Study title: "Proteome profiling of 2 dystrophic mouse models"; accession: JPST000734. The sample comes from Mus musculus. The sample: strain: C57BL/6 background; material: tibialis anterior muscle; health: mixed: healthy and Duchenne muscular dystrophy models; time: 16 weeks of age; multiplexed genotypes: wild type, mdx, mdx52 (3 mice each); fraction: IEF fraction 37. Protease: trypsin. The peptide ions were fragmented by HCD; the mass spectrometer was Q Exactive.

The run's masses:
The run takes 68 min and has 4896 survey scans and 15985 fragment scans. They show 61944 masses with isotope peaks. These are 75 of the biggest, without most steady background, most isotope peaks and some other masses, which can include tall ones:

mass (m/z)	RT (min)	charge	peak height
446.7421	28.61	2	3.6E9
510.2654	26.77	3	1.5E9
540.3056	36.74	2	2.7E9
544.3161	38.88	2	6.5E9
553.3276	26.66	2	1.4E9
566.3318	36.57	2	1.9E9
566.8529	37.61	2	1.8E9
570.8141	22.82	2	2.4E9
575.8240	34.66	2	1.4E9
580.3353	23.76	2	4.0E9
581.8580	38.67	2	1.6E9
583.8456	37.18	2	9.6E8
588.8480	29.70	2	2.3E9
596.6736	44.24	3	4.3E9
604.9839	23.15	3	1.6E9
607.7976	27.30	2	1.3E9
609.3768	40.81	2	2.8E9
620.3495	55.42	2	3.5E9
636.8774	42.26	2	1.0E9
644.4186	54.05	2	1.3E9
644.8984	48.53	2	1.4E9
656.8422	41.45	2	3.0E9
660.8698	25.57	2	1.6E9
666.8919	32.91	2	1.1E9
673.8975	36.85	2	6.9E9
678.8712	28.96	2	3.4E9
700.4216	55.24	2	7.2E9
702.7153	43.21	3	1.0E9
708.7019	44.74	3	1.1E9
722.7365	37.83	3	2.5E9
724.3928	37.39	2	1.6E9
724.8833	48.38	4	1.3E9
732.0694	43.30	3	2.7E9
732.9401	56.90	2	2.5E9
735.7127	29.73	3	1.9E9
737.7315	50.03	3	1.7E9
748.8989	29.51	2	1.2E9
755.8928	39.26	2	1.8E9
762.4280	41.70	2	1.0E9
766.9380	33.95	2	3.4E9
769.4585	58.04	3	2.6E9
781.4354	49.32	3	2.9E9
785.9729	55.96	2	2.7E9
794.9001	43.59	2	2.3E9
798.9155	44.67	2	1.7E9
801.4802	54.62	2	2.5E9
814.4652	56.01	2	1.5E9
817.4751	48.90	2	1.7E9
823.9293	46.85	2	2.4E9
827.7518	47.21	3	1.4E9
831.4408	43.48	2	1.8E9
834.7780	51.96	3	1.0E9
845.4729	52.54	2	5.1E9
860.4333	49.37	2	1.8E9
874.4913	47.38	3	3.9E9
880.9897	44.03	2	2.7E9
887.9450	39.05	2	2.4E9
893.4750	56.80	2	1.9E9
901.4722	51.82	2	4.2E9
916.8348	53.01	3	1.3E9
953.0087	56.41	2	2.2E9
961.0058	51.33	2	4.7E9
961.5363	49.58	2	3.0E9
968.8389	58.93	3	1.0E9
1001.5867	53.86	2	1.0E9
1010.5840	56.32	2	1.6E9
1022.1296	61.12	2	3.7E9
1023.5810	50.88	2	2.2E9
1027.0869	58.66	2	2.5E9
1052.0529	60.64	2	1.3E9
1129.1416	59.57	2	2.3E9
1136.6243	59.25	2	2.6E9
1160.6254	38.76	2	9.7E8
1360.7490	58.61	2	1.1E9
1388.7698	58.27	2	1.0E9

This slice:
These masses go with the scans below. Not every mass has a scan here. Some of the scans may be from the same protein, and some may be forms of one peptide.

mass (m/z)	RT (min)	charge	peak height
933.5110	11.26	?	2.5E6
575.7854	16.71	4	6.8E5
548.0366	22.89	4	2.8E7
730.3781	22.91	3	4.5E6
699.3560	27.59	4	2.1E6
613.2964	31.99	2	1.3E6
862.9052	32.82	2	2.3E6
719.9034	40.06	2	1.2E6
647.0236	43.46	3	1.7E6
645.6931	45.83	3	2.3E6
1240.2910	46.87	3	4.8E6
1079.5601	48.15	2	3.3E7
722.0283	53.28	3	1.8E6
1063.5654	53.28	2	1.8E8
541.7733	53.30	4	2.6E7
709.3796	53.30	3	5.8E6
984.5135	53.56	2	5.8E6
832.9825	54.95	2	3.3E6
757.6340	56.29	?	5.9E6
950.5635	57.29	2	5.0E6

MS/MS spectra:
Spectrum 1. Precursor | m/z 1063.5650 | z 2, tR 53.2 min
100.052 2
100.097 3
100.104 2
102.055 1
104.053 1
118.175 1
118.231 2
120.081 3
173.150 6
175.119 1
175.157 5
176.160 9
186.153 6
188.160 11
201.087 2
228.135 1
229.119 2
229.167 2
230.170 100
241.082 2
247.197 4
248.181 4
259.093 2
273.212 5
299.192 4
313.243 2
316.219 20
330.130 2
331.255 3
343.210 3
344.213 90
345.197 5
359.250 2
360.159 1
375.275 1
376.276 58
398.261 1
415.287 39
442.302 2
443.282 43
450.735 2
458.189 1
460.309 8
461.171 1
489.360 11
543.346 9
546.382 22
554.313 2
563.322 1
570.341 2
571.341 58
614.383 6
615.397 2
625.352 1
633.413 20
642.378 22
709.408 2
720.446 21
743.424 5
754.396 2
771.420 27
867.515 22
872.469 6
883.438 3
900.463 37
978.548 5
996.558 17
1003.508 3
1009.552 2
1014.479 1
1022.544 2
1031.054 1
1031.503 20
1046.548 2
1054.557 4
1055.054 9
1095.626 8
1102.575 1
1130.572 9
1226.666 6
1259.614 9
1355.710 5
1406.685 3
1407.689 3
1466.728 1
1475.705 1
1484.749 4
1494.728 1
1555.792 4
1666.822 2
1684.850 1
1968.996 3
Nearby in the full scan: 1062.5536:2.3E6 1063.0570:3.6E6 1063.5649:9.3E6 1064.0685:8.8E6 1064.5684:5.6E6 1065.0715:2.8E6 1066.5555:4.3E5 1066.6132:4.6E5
First choice: [+229.1629]-NVQAEEMVEFSSGLK[+229.1629] (confidence 0.99)
Assignments: 230.170: cleaved tag | 344.213: b1+ | 571.341: b3+ | 376.276: y1+ | 443.282: b2+ | 415.287: a2+ | 900.463: b6+ | 771.420: b5+ | 546.382: y3+ | 867.515: y6+ | 642.378: b4+ | 720.446: y5+ | 1031.503: b7+ | 316.219: a1+ | 633.413: y4+ | 996.558: y7+ | 489.360: y2+ | 543.346: a3+ | 1259.614: b9+ | 1130.572: b8+ | 1055.054: prec-NH3++ | 1095.626: y8+ | 872.469: a6+ | 1226.666: y9+ | 614.383: a4+ | 1355.710: y10+ | 743.424: a5+ | 978.548: y7-H2O+ | 1555.792: y12+ | 1054.557: prec-H2O++ | 1484.749: y11+ | 120.081: imm F | 883.438: b6-NH3+ | 1407.689: b10+ 13C | 1003.508: a7+ | 1406.685: b10+ | 259.093: int(EE) | 754.396: b5-NH3+ | 359.250: y1-NH3+ | 554.313: b3-NH3+ | 1666.822: y13-NH3+ | 615.397: y4-H2O+ | 201.087: int(AE) | 241.082: int(EE-H2O) | 229.119: int(VE) | 330.130: int(AEE) | 228.135: int(VQ) | 104.053: imm M | 1102.575: a8+ | 1014.479: b7-NH3+ | 625.352: b4-NH3+ | 102.055: imm E | 1466.728: y11-H2O+ | 461.171: int(AEEM) | 360.159: int(EMV) | 1475.705: b11-H2O+ | 458.189: int(QAEE)

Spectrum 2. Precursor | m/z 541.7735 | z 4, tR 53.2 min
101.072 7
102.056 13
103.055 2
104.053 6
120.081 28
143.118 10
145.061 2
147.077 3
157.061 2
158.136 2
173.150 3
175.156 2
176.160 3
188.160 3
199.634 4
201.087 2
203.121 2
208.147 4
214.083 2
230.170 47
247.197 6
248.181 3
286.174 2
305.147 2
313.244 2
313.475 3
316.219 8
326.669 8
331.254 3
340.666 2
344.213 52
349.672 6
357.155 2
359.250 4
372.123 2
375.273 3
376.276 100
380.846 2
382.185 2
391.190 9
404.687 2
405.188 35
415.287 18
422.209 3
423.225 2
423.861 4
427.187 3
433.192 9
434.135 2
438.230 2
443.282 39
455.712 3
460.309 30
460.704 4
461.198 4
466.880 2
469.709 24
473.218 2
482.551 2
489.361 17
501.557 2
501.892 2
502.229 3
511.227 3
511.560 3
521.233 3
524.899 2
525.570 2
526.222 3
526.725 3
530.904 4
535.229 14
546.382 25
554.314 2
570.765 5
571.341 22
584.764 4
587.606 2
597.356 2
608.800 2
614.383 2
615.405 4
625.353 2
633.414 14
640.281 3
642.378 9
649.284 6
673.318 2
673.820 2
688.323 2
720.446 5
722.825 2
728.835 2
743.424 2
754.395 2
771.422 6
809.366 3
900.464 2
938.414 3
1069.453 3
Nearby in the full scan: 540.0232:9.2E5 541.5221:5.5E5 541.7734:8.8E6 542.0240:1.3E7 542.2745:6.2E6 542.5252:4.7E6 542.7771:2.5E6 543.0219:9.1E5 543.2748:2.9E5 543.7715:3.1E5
Compared with scan 1, the neutral mass is about 37.95 Da heavier. The peaks in common include scan 1's b2+, b3+, b4+, y1+, y2+, y3+, y4+ and y5+. Moved by the same mass: that scan's b5+ to 809.366, b6+ to 938.414, b7+ to 1069.453.
First choice: [+229.1629]-NVQAEEMVEFSSGLK[+229.1629] with a calcium ion in place of two protons (+37.947 Da); the site is not settled (confidence 0.90)
Assignments: 376.276: y1+ | 344.213: b1+ | 230.170: cleaved tag | 443.282: b2+ | 120.081: imm F | 546.382: y3+ | 571.341: b3+ | 415.287: a2+ | 489.361: y2+ | 633.414: y4+ | 102.056: imm E | 642.378: b4+ | 316.219: a1+ | 101.072: imm Q | 104.053: imm M | 720.446: y5+ | 359.250: y1-NH3+ | 615.405: y4-H2O+ | 809.366: b5+ | 1069.453: b7+ | 938.414: b6+ | 145.061: int(SG) | 614.383: a4+ | 554.314: b3-NH3+ | 625.353: b4-NH3+

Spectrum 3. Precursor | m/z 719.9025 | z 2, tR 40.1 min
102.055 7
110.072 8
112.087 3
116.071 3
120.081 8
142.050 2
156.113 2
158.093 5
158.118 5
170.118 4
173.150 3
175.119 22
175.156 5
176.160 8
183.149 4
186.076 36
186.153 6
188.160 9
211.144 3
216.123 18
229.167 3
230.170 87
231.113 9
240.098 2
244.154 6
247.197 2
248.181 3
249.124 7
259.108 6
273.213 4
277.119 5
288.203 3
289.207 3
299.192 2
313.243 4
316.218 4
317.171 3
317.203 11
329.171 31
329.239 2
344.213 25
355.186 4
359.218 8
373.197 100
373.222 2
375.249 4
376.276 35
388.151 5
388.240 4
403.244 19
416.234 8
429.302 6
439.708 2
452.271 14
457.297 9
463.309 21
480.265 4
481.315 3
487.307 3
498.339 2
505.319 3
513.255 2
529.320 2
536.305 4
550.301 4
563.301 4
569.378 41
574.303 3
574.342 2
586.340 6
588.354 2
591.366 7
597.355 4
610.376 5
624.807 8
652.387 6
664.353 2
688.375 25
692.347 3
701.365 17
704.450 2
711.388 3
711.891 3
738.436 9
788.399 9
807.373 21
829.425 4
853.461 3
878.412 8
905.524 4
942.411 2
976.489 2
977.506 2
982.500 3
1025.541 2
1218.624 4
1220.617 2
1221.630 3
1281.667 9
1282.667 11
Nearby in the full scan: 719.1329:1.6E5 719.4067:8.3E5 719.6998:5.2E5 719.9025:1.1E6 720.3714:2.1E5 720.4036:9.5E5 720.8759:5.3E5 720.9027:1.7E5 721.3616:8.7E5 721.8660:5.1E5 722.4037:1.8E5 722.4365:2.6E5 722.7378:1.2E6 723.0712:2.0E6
First choice: [+229.1629]-NLEDQFSK[+229.1629] (confidence 0.99)
Assignments: 230.170: cleaved tag | 376.276: y1+ | 344.213: b1+ | 463.309: y2+ | 701.365: b4+ | 457.297: b2+ | 738.436: y4+ | 120.081: imm F | 102.055: imm E | 429.302: a2+ | 586.340: b3+ | 610.376: y3+ | 316.218: a1+ | 829.425: b5+ | 853.461: y5+ | 711.891: prec-NH3++ 13C | 711.388: prec-NH3++ | 982.500: y6+ | 976.489: b6+

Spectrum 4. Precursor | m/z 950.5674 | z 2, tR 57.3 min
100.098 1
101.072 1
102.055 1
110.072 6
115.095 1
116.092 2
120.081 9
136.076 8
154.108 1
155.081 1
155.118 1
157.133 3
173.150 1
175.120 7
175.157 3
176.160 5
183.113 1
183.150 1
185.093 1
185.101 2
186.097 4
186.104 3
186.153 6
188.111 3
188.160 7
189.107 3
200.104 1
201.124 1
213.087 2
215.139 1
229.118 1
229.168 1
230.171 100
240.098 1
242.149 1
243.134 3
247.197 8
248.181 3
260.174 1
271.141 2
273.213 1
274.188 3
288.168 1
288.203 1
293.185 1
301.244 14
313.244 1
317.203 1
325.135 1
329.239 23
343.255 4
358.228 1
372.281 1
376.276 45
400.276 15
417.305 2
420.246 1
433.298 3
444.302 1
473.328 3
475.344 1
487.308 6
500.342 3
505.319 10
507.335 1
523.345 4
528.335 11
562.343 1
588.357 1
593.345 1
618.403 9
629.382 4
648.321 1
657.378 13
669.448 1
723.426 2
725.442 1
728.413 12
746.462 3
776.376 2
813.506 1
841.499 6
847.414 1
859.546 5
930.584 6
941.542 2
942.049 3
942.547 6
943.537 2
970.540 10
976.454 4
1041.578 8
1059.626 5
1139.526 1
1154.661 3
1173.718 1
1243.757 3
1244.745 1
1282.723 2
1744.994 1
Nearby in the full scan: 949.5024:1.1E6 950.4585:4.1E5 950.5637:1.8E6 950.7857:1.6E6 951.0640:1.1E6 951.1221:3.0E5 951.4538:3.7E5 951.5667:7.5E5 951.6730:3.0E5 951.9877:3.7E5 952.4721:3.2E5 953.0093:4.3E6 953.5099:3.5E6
First choice: [+229.1629]-VAQEALEALQLEK[+229.1629] (confidence 0.99)
Assignments: 230.171: cleaved tag | 376.276: y1+ | 329.239: b1+ | 400.276: b2+ | 301.244: a1+ | 657.378: b4+ | 728.413: b5+ | 528.335: b3+ | 505.319: y2+ | 970.540: b7+ | 618.403: y3+ | 1041.578: b8+ | 487.308: y2-H2O+ | 841.499: b6+ | 930.584: y6+ | 942.547: a7+ | 1059.626: y7+ | 859.546: y5+ | 629.382: a4+ | 243.134: int(LE) | 746.462: y4+ | 1154.661: b9+ | 500.342: a3+ | 942.049: prec-NH3++ | 1243.757: y9+ | 1282.723: b10+ | 372.281: a2+ | 200.104: int(AQ) | 242.149: int(LQ) | 215.139: int(LE-CO) | 101.072: imm Q | 102.055: imm E | 813.506: a6+

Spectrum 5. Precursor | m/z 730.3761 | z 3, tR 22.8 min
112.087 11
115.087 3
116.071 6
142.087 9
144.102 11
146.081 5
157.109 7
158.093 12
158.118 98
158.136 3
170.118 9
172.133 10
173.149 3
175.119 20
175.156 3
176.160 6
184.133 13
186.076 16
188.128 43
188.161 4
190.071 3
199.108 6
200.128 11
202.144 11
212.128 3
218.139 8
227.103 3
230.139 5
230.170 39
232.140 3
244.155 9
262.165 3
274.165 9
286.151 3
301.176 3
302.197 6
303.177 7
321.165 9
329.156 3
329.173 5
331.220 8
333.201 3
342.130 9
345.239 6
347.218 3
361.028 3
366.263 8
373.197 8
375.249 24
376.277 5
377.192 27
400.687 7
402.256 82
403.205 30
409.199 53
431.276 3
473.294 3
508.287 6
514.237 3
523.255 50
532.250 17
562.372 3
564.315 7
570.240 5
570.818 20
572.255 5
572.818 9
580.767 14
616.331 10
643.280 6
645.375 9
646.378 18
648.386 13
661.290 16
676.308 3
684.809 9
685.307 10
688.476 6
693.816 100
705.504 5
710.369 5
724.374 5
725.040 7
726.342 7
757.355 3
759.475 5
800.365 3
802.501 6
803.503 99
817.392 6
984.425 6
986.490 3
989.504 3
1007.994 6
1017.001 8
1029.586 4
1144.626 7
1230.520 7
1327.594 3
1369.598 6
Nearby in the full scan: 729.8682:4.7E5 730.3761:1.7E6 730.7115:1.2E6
First choice: [+229.1629]-TK[+229.1629]DPEDLDREEGNGR (confidence 0.99)
Assignments: 693.816: y12++ | 803.503: b3+ | 402.256: b3++ | 409.199: y7++ | 523.255: y9++ | 230.170: cleaved tag | 403.205: y4+ | 175.119: y1+ | 532.250: y5+ | 661.290: y6+ | 580.767: y10++ | 158.093: y1-NH3+ | 112.087: imm R-NH3 | 685.307: y12-NH3++ | 572.818: b6++ | 684.809: y12-H2O++ | 342.130: int(DPE) | 331.220: b1+ | 1144.626: b6+ | 400.687: y7-NH3++ | 157.109: y1-H2O+ | 726.342: int(PEDLDR) | 1369.598: y12-NH3+ | 643.280: y6-H2O+ | 688.476: b2+ | 199.108: int(PE-CO) | 817.392: y7+ | 572.255: y10-NH3++ | 724.374: prec-H2O+++ | 570.240: int(PEDLD) | 286.151: int(RE) | 800.365: y7-NH3+ | 227.103: int(PE) | 514.237: y5-H2O+ | 473.294: int(K[+229.1629]D) | 329.156: y3-NH3+ | 232.140: y2+

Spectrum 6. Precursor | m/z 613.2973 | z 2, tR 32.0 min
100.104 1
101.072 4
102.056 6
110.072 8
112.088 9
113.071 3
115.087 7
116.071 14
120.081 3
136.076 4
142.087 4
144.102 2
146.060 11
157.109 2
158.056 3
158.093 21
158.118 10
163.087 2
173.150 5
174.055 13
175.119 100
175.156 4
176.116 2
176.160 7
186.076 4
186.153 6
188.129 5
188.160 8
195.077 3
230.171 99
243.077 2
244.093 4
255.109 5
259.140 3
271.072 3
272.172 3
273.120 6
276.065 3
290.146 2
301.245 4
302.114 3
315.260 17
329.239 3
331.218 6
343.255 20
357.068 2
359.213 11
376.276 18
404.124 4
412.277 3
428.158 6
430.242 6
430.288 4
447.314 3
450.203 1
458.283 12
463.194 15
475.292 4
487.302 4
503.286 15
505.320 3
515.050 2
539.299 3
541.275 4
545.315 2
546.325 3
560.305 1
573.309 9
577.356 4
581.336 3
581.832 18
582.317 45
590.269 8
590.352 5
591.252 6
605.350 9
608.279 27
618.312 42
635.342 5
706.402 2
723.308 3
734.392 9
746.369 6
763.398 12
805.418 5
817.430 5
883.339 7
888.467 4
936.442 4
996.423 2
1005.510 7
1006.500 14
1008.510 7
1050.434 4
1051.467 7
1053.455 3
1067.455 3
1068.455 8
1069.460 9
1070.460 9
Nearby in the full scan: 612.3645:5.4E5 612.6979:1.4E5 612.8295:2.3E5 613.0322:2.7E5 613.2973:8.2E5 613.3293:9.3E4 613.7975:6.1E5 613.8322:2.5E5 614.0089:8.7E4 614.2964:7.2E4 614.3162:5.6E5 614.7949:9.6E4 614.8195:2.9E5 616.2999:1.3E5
First choice: [+229.1629]-IC[+57.0215]DQW[+3.9949]DR (confidence 0.90)
Assignments: 175.119: y1+ | 230.171: cleaved tag | 618.312: b3+ | 608.279: y4+ | 158.093: y1-NH3+ | 343.255: b1+ | 315.260: a1+ | 463.194: y3-NH3+ | 503.286: b2+ | 112.088: imm R-NH3 | 590.269: y4-H2O+ | 1051.467: b6+ | 883.339: y6+ | 591.252: y4-NH3+ | 746.369: b4+ | 273.120: y2-NH3+ | 475.292: a2+ | 101.072: imm Q | 404.124: int(C[+57.0215]DQ) | 936.442: b5+ | 723.308: y5+ | 290.146: y2+ | 157.109: y1-H2O+

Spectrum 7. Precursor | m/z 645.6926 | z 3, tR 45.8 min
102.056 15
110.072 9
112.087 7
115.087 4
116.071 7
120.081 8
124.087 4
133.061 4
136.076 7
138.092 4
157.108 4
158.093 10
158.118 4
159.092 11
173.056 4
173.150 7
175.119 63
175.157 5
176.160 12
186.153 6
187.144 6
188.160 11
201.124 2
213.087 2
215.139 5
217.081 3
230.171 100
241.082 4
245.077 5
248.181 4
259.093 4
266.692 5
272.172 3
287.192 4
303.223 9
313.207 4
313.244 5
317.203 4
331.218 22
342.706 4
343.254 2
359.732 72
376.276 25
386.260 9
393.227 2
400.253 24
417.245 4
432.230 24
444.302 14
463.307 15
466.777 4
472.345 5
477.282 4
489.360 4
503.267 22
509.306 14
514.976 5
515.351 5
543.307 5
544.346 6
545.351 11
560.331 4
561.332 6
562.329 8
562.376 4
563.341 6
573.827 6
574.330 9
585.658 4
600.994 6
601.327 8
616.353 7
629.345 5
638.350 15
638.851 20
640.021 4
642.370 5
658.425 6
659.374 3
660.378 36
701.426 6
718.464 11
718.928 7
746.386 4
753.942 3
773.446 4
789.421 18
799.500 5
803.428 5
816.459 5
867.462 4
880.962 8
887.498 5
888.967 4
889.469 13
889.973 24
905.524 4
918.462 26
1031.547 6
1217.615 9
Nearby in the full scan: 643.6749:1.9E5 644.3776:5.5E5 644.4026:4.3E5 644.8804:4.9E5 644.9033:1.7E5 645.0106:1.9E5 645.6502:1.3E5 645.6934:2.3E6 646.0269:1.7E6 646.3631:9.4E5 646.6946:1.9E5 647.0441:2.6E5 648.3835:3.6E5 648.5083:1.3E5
First choice: [+229.1629]-TLTDEELADWK[+229.1629]R (confidence 0.99)
Assignments: 230.171: cleaved tag | 359.732: y3++ | 175.119: y1+ | 660.378: b4+ | 918.462: b6+ | 331.218: b1+ | 638.851: y8++ 13C | 789.421: b5+ | 638.350: y8++ | 102.056: imm E | 444.302: b2+ | 509.306: y6++ | 545.351: b3+ | 159.092: imm W | 158.093: y1-NH3+ | 303.223: a1+ | 1217.615: b9+ | 574.330: y7++ 13C | 112.087: imm R-NH3 | 573.827: y7++ | 701.426: y3-NH3+ | 187.144: int(LT-CO) | 544.346: int(WK[+229.1629]) | 1031.547: b7+ | 266.692: y2++ | 629.345: y8-H2O++ | 816.459: y4-NH3+ | 215.139: int(LT) | 515.351: y2-NH3+ | 642.370: b4-H2O+ | 887.498: y5-NH3+ | 245.077: int(DE) | 259.093: int(EE) | 157.108: y1-H2O+ | 746.386: y10++ | 640.021: prec-NH3+++ | 417.245: y4++ | 241.082: int(EE-H2O) | 659.374: int(DWK[+229.1629]) | 217.081: int(TD)

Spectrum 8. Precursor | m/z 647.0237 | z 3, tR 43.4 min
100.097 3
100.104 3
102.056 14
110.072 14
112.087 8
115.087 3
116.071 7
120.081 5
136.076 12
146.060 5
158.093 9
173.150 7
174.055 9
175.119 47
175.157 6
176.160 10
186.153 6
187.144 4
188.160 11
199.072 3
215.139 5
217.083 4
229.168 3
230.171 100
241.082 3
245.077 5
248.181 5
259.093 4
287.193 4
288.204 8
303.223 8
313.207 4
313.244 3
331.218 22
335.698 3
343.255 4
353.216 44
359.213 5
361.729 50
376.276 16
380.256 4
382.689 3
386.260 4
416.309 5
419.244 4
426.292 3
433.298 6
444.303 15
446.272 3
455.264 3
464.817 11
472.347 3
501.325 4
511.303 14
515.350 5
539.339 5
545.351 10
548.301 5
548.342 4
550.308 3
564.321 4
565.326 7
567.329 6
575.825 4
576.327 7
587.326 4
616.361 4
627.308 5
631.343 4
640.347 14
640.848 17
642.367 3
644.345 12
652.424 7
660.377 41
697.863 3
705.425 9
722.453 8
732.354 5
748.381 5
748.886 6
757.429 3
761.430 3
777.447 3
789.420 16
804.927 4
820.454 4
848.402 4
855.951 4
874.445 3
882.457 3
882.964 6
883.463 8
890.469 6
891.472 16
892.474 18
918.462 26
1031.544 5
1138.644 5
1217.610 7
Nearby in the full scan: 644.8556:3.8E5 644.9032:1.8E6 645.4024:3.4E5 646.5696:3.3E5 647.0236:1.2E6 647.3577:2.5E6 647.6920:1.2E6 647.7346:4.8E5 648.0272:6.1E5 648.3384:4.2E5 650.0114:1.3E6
Compared with scan 7, the neutral mass is about 3.99 Da heavier. Recurring here: that scan's b2+, b3+, b4+, b5+, b6+, b7+, b9+ and y1+. Moved by the same mass, divided by the ion's charge: that scan's y3++ to 361.729, y4++ to 419.244, y6++ to 511.303, y7++ to 575.825, y8++ to 640.347.
First choice: [+229.1629]-TLTDEELADW[+3.9949]K[+229.1629]R (confidence 0.90)
Assignments: 230.171: cleaved tag | 361.729: y3++ | 175.119: y1+ | 353.216: y3-NH3++ | 660.377: b4+ | 918.462: b6+ | 331.218: b1+ | 640.848: y8++ 13C | 789.420: b5+ | 444.303: b2+ | 511.303: y6++ | 640.347: y8++ | 102.056: imm E | 545.351: b3+ | 158.093: y1-NH3+ | 705.425: y3-NH3+ | 722.453: y3+ | 112.087: imm R-NH3 | 303.223: a1+ | 1217.610: b9+ | 748.886: y10++ 13C | 890.469: a6+ | 245.077: int(DE) | 515.350: y2-NH3+ | 748.381: y10++ | 416.309: a2+ | 215.139: int(LT) | 1031.544: b7+ | 259.093: int(EE) | 804.927: y11++ | 419.244: y4++ | 187.144: int(LT-CO) | 631.343: y8-H2O++ | 575.825: y7++ | 548.342: int(W[+3.9949]K[+229.1629]) | 820.454: y4-NH3+ | 217.083: int(TD) | 761.430: a5+ | 199.072: int(TD-H2O) | 241.082: int(EE-H2O) | 642.367: b4-H2O+ | 697.863: y9++ | 426.292: b2-H2O+

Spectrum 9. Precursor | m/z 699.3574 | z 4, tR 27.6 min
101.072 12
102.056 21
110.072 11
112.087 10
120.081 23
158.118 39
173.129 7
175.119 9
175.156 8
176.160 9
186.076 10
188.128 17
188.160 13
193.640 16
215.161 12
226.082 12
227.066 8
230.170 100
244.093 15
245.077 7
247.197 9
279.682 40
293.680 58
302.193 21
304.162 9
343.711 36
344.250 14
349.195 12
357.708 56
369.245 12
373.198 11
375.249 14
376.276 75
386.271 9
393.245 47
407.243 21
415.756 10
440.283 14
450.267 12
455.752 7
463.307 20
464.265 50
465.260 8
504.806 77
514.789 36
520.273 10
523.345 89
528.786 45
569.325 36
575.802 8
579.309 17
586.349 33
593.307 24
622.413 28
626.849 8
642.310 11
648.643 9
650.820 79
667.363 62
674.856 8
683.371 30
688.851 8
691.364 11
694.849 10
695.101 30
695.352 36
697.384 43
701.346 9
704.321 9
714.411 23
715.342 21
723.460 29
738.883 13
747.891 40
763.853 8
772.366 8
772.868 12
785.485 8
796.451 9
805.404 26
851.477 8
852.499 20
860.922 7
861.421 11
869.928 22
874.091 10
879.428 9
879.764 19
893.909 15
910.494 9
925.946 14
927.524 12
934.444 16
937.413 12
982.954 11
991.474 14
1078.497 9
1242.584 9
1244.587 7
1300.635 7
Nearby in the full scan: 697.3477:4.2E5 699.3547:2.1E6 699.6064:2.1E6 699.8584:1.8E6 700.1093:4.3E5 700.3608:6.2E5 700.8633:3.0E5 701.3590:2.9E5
First choice: [+229.1629]-RAEQVNEEDENQDRETVFK[+229.1629] (confidence 0.99)
Assignments: 230.170: cleaved tag | 523.345: y2+ | 650.820: b9++ | 504.806: y6++ | 376.276: y1+ | 293.680: b3++ | 357.708: b4++ | 464.265: b6++ | 528.786: b7++ | 697.384: b4-NH3+ | 747.891: y10++ | 695.352: prec-NH3++++ 13C | 569.325: b3-NH3+ | 586.349: b3+ | 683.371: y9++ | 695.101: prec-NH3++++ | 723.460: y4+ | 622.413: y3+ | 805.404: y11++ | 593.307: b8++ | 120.081: imm F | 714.411: b4+ | 869.928: y12++ | 102.056: imm E | 407.243: b5++ | 715.342: b10++ | 852.499: y5+ | 934.444: y13++ | 193.640: b1++ | 893.909: b13++ | 244.093: int(NE) | 991.474: y14++ | 440.283: b2-NH3+ | 738.883: y10-H2O++ | 101.072: imm Q | 226.082: int(NE-H2O) | 349.195: b4-NH3++ | 772.868: b11++ 13C | 927.524: b6+ | 642.310: b9-NH3++ | 861.421: y12-NH3++ | 982.954: y14-NH3++ | 694.849: prec-H2O++++ | 520.273: b7-NH3++ | 112.087: imm R-NH3 | 386.271: b1+ | 796.451: b5-NH3+ | 1078.497: b16-NH3++ | 910.494: b6-NH3+ | 227.066: int(ED-H2O) | 674.856: y9-NH3++ | 772.366: b11++ | 763.853: b11-NH3++ | 455.752: b6-NH3++ | 245.077: int(ED) | 1300.635: b9+ | 860.922: y12-H2O++

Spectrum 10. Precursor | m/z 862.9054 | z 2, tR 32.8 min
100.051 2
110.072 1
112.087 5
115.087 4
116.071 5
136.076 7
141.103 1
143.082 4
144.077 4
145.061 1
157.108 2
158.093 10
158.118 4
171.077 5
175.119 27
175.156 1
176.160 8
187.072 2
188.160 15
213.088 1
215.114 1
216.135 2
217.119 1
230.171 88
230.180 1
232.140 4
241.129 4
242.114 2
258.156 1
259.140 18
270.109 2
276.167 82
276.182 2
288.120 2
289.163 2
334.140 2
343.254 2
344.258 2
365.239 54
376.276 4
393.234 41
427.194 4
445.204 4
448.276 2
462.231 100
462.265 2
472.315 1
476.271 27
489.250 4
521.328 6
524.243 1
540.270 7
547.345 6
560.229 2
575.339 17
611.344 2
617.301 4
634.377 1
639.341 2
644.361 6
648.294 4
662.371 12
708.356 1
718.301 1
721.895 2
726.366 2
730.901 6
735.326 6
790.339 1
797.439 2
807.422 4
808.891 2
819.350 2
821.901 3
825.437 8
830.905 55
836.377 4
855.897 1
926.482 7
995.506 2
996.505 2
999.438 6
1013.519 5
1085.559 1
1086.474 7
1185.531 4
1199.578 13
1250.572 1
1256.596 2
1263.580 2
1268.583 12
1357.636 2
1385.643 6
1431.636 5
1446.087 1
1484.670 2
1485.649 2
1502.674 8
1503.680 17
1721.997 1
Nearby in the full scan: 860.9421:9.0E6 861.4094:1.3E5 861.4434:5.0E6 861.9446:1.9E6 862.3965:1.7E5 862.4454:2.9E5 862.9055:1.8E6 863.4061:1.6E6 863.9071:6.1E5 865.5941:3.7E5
First choice: [+229.1629]-YM[+15.9949]VSYTSADGETR (confidence 0.99)
Assignments: 462.231: y4+ | 230.171: cleaved tag | 276.167: y2+ | 830.905: prec-CH4SO++ | 365.239: a1+ | 393.234: b1+ | 175.119: y1+ | 476.271: b2-CH4SO+ | 259.140: y2-NH3+ | 575.339: b3-CH4SO+ | 1199.578: b9-CH4SO+ | 662.371: b4-CH4SO+ | 1268.583: y12-CH4SO+ | 158.093: y1-NH3+ | 825.437: b5-CH4SO+ | 1086.474: y10+ | 136.076: imm Y | 540.270: b2+ | 926.482: b6-CH4SO+ | 735.326: y7+ | 999.438: y9+ | 1385.643: b11-CH4SO+ | 112.087: imm R-NH3 | 1013.519: b7-CH4SO+ | 1431.636: b11-H2O+ | 648.294: y6+ | 836.377: y8+ | 1185.531: y11+ | 445.204: y4-NH3+ | 560.229: y5-NH3+ | 187.072: int(AD) | 726.366: b4+ | 1263.580: b9+ | 819.350: y8-NH3+ | 639.341: b3+ | 157.108: y1-H2O+ | 288.120: int(GET) | 1256.596: b10-CH4SO+ | 611.344: a3+ | 270.109: int(GET-H2O) | 258.156: y2-H2O+ | 708.356: b4-H2O+ | 718.301: y7-NH3+

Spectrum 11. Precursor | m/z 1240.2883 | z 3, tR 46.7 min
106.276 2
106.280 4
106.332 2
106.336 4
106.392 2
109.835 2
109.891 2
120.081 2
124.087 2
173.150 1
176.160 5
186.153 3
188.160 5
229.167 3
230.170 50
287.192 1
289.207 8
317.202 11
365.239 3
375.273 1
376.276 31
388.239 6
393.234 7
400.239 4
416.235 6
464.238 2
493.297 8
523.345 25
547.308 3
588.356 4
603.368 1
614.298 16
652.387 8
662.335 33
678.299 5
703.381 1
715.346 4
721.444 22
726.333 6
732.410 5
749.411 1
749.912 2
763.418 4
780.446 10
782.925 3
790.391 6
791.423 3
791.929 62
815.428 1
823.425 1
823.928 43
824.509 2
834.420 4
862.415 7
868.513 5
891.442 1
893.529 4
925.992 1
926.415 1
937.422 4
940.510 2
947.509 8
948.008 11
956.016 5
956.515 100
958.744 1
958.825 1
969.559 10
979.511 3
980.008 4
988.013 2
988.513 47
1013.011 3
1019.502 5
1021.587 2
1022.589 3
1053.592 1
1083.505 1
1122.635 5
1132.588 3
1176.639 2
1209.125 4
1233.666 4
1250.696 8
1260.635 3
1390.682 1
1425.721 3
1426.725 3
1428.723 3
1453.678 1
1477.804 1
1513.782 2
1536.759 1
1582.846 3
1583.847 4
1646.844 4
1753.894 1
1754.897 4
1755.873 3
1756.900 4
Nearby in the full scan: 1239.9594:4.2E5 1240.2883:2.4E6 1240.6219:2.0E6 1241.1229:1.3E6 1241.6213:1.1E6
First choice: not identified

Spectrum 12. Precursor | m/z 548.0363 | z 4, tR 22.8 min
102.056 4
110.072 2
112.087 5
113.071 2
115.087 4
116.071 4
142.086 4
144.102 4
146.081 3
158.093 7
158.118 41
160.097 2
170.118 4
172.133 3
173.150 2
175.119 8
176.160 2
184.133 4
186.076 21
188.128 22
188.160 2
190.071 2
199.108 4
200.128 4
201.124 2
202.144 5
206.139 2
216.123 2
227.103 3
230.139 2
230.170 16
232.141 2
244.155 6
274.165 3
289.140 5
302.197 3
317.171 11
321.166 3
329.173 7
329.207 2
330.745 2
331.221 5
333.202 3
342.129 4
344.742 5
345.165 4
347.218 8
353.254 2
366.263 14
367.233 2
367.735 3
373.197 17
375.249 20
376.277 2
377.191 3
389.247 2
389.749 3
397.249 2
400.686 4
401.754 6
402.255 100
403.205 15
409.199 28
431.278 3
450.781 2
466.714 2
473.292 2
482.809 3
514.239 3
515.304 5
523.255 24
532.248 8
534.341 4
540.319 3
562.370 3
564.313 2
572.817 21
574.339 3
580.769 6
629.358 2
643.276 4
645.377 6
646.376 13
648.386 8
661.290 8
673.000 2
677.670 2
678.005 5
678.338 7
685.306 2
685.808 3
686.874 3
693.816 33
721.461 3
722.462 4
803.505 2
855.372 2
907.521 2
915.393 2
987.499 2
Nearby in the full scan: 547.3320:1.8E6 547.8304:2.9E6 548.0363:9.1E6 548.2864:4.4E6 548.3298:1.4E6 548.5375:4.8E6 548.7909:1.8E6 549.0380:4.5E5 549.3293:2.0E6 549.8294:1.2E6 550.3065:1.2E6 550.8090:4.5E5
The same neutral mass as scan 5, at another charge and at about the same time. Recurring here: scan 5's y2+, y4+, y5+, y6+, y7++, y9++, y10++ and y12++.
First choice: [+229.1629]-TK[+229.1629]DPEDLDREEGNGR (confidence 0.99)
Assignments: 402.255: b3++ | 693.816: y12++ | 409.199: y7++ | 523.255: y9++ | 572.817: b6++ | 230.170: cleaved tag | 403.205: y4+ | 175.119: y1+ | 532.248: y5+ | 661.290: y6+ | 158.093: y1-NH3+ | 580.769: y10++ | 112.087: imm R-NH3 | 515.304: b5++ | 331.221: b1+ | 344.742: b2++ | 102.056: imm E | 400.686: y7-NH3++ | 643.276: y6-H2O+ | 199.108: int(PE-CO) | 342.129: int(DPE) | 685.808: y12-NH3++ 13C | 514.239: y5-H2O+ | 686.874: b8++ | 227.103: int(PE) | 232.141: y2+ | 685.306: y12-NH3++ | 803.505: b3+ | 466.714: y8++ | 450.781: b4++ | 915.393: y8-NH3+ | 473.292: int(K[+229.1629]D) | 629.358: b7++

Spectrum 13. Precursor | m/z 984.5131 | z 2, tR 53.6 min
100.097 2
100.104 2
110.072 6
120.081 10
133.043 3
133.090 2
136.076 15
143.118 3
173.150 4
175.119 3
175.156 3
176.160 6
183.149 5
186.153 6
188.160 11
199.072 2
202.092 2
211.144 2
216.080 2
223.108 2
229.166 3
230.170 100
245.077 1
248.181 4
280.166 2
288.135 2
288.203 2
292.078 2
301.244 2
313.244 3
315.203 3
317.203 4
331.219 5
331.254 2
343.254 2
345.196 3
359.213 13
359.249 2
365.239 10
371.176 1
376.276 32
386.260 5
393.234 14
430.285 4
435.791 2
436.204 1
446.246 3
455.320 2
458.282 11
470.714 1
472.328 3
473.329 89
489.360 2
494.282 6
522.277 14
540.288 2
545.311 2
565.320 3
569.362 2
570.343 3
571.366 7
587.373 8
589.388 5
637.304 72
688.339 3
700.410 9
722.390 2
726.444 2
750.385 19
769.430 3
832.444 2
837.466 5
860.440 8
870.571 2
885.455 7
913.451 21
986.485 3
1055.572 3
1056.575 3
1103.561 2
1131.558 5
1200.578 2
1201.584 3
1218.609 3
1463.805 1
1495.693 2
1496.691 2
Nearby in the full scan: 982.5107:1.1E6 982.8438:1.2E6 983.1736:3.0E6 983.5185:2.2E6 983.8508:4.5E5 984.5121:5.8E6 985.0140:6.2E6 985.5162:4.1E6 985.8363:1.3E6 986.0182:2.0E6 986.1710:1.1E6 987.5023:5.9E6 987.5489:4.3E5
First choice: [+229.1629]-YEDLYAFSYNPK[+229.1629] (confidence 0.99)
Assignments: 230.170: cleaved tag | 473.329: y2+ | 637.304: b3+ | 376.276: y1+ | 913.451: b5+ | 750.385: b4+ | 136.076: imm Y | 393.234: b1+ | 522.277: b2+ | 120.081: imm F | 365.239: a1+ | 587.373: y3+ | 885.455: a5+ | 494.282: a2+ | 1131.558: b7+ | 837.466: y5+ | 1056.575: y7+ 13C | 1055.572: y7+ | 570.343: y3-NH3+ | 1496.691: b10+ 13C | 1103.561: a7+ | 569.362: y3-H2O+ | 455.320: y2-H2O+ | 722.390: a4+ | 1200.578: b8-H2O+ | 359.249: y1-NH3+ | 1495.693: b10+ | 245.077: int(ED)

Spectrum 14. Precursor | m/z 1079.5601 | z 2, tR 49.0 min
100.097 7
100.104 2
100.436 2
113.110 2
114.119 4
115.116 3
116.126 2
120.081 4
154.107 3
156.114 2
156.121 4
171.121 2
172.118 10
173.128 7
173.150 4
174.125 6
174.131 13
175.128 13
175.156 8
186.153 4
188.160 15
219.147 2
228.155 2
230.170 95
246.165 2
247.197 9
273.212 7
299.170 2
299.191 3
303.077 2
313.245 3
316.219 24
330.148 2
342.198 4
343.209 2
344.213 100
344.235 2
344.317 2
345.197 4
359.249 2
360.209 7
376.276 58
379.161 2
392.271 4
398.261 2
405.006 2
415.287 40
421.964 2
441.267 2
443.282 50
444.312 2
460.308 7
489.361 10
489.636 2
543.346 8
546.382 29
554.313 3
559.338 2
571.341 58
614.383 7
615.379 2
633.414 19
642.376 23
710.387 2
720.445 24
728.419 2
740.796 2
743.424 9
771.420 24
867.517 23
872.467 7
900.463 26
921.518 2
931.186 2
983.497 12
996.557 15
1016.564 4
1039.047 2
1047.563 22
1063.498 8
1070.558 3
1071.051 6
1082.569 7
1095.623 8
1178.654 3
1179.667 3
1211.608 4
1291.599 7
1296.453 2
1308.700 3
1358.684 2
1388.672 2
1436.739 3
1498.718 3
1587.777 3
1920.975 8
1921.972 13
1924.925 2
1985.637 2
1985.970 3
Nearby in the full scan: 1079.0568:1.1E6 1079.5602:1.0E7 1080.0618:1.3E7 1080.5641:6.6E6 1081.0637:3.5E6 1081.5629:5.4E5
Relative to scan 1, this peptide measures about 31.99 Da heavier. The peaks in common include scan 1's y1+, y2+, y3+, y4+, y5+, y6+, y7+ and y8+. Shifted by that mass: that scan's b7+ to 1063.498, b9+ to 1291.599, y12+ to 1587.777.
First choice: [+229.1629]-NVQAEEM[+31.9898]VEFSSGLK[+229.1629] (confidence 0.90)
Assignments: 344.213: b1+ | 230.170: cleaved tag | 376.276: y1+ | 571.341: b3+ | 443.282: b2+ | 415.287: a2+ | 546.382: y3+ | 900.463: b6+ | 771.420: b5+ | 720.445: y5+ | 316.219: a1+ | 642.376: b4+ | 867.517: y6+ | 633.414: y4+ | 996.557: y7+ | 489.361: y2+ | 743.424: a5+ | 543.346: a3+ | 1063.498: b7+ | 1095.623: y8+ | 1291.599: b9+ | 872.467: a6+ | 614.383: a4+ | 1071.051: prec-NH3++ | 120.081: imm F | 1498.718: y11-H2O+ | 1587.777: y12+ | 1070.558: prec-H2O++ | 554.313: b3-NH3+ | 299.170: int(VQA) | 359.249: y1-NH3+ | 379.161: int(FSSG)

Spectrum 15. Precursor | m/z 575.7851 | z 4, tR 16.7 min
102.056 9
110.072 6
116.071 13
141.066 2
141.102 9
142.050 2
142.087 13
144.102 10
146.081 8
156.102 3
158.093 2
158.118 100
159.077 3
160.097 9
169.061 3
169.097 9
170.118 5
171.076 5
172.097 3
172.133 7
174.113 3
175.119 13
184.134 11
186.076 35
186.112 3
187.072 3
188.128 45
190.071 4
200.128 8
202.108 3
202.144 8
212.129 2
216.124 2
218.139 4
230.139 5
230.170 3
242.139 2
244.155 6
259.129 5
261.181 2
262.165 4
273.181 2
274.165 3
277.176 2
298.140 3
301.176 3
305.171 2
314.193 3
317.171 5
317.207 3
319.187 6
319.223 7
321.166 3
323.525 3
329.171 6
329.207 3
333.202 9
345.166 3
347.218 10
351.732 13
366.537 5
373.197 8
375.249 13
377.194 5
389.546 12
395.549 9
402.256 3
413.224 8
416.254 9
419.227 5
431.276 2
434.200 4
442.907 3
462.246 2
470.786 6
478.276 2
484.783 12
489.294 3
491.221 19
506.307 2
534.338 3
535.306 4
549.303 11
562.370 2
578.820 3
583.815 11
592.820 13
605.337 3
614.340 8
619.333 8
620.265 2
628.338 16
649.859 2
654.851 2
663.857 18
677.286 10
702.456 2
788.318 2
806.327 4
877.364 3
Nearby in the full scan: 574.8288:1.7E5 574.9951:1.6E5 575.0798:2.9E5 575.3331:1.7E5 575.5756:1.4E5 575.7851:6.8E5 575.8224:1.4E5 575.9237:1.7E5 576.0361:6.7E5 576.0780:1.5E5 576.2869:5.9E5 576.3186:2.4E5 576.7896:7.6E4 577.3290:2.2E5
First choice: [+229.1629]-K[+229.1629]DEHESAAPAEGEGGSDR (confidence 0.99)
Assignments: 491.221: y5+ | 663.857: b8++ | 628.338: b7++ | 592.820: b6++ | 175.119: y1+ | 351.732: b2++ | 484.783: b4++ | 583.815: b6-H2O++ | 549.303: b5++ | 677.286: y7+ | 395.549: b6+++ | 416.254: b3++ | 102.056: imm E | 619.333: b7-H2O++ | 110.072: imm H | 366.537: b5+++ | 419.227: b7+++ | 434.200: y4+ | 806.327: y8+ | 298.140: int(PAE) | 230.170: cleaved tag | 877.364: y9+ | 442.907: b8+++ | 323.525: b4+++ | 654.851: b8-H2O++ | 620.265: y6+ | 702.456: b2+ | 788.318: y8-H2O+ | 158.093: y1-NH3+

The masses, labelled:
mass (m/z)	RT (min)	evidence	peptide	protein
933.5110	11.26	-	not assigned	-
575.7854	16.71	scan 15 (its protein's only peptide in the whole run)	[+229.1629]-K[+229.1629]DEHESAAPAEGEGGSDR	Terf2 (rests on one peptide)
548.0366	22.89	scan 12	[+229.1629]-TK[+229.1629]DPEDLDREEGNGR	Nexn
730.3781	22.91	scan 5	[+229.1629]-TK[+229.1629]DPEDLDREEGNGR	Nexn
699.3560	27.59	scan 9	[+229.1629]-RAEQVNEEDENQDRETVFK[+229.1629]	a variant or close relative of Nexn
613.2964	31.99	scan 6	[+229.1629]-IC[+57.0215]DQW[+3.9949]DR	Actn2
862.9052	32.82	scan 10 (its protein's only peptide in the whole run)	[+229.1629]-YM[+15.9949]VSYTSADGETR	Tnn (rests on one peptide)
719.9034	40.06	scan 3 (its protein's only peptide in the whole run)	[+229.1629]-NLEDQFSK[+229.1629]	Rftn1 (rests on one peptide)
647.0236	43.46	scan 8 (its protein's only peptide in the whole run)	[+229.1629]-TLTDEELADW[+3.9949]K[+229.1629]R	Stat3 (rests on one peptide)
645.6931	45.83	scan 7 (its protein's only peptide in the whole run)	[+229.1629]-TLTDEELADWK[+229.1629]R	Stat3 (rests on one peptide)
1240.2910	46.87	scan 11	not assigned	-
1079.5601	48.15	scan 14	[+229.1629]-NVQAEEM[+31.9898]VEFSSGLK[+229.1629]	Atp5f1a
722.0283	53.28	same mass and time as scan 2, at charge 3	[+229.1629]-NVQAEEMVEFSSGLK[+229.1629], carrying a calcium ion in place of two protons (+37.947 Da) at an undetermined site	Atp5f1a
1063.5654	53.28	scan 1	[+229.1629]-NVQAEEMVEFSSGLK[+229.1629]	Atp5f1a
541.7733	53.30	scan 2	[+229.1629]-NVQAEEMVEFSSGLK[+229.1629] with a calcium ion in place of two protons (+37.947 Da) (unlocalised)	Atp5f1a
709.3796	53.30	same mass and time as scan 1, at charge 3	[+229.1629]-NVQAEEMVEFSSGLK[+229.1629]	Atp5f1a
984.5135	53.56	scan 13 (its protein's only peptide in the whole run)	[+229.1629]-YEDLYAFSYNPK[+229.1629]	Mtmr6 (rests on one peptide)
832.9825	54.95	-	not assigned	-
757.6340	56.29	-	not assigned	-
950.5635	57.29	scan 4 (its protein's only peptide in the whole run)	[+229.1629]-VAQEALEALQLEK[+229.1629]	Dok7 (rests on one peptide)

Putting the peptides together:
- Scans 5, 9 and 12: 2 peptides of Nexilin (Nexn, Q7TPW1) or of its close relatives.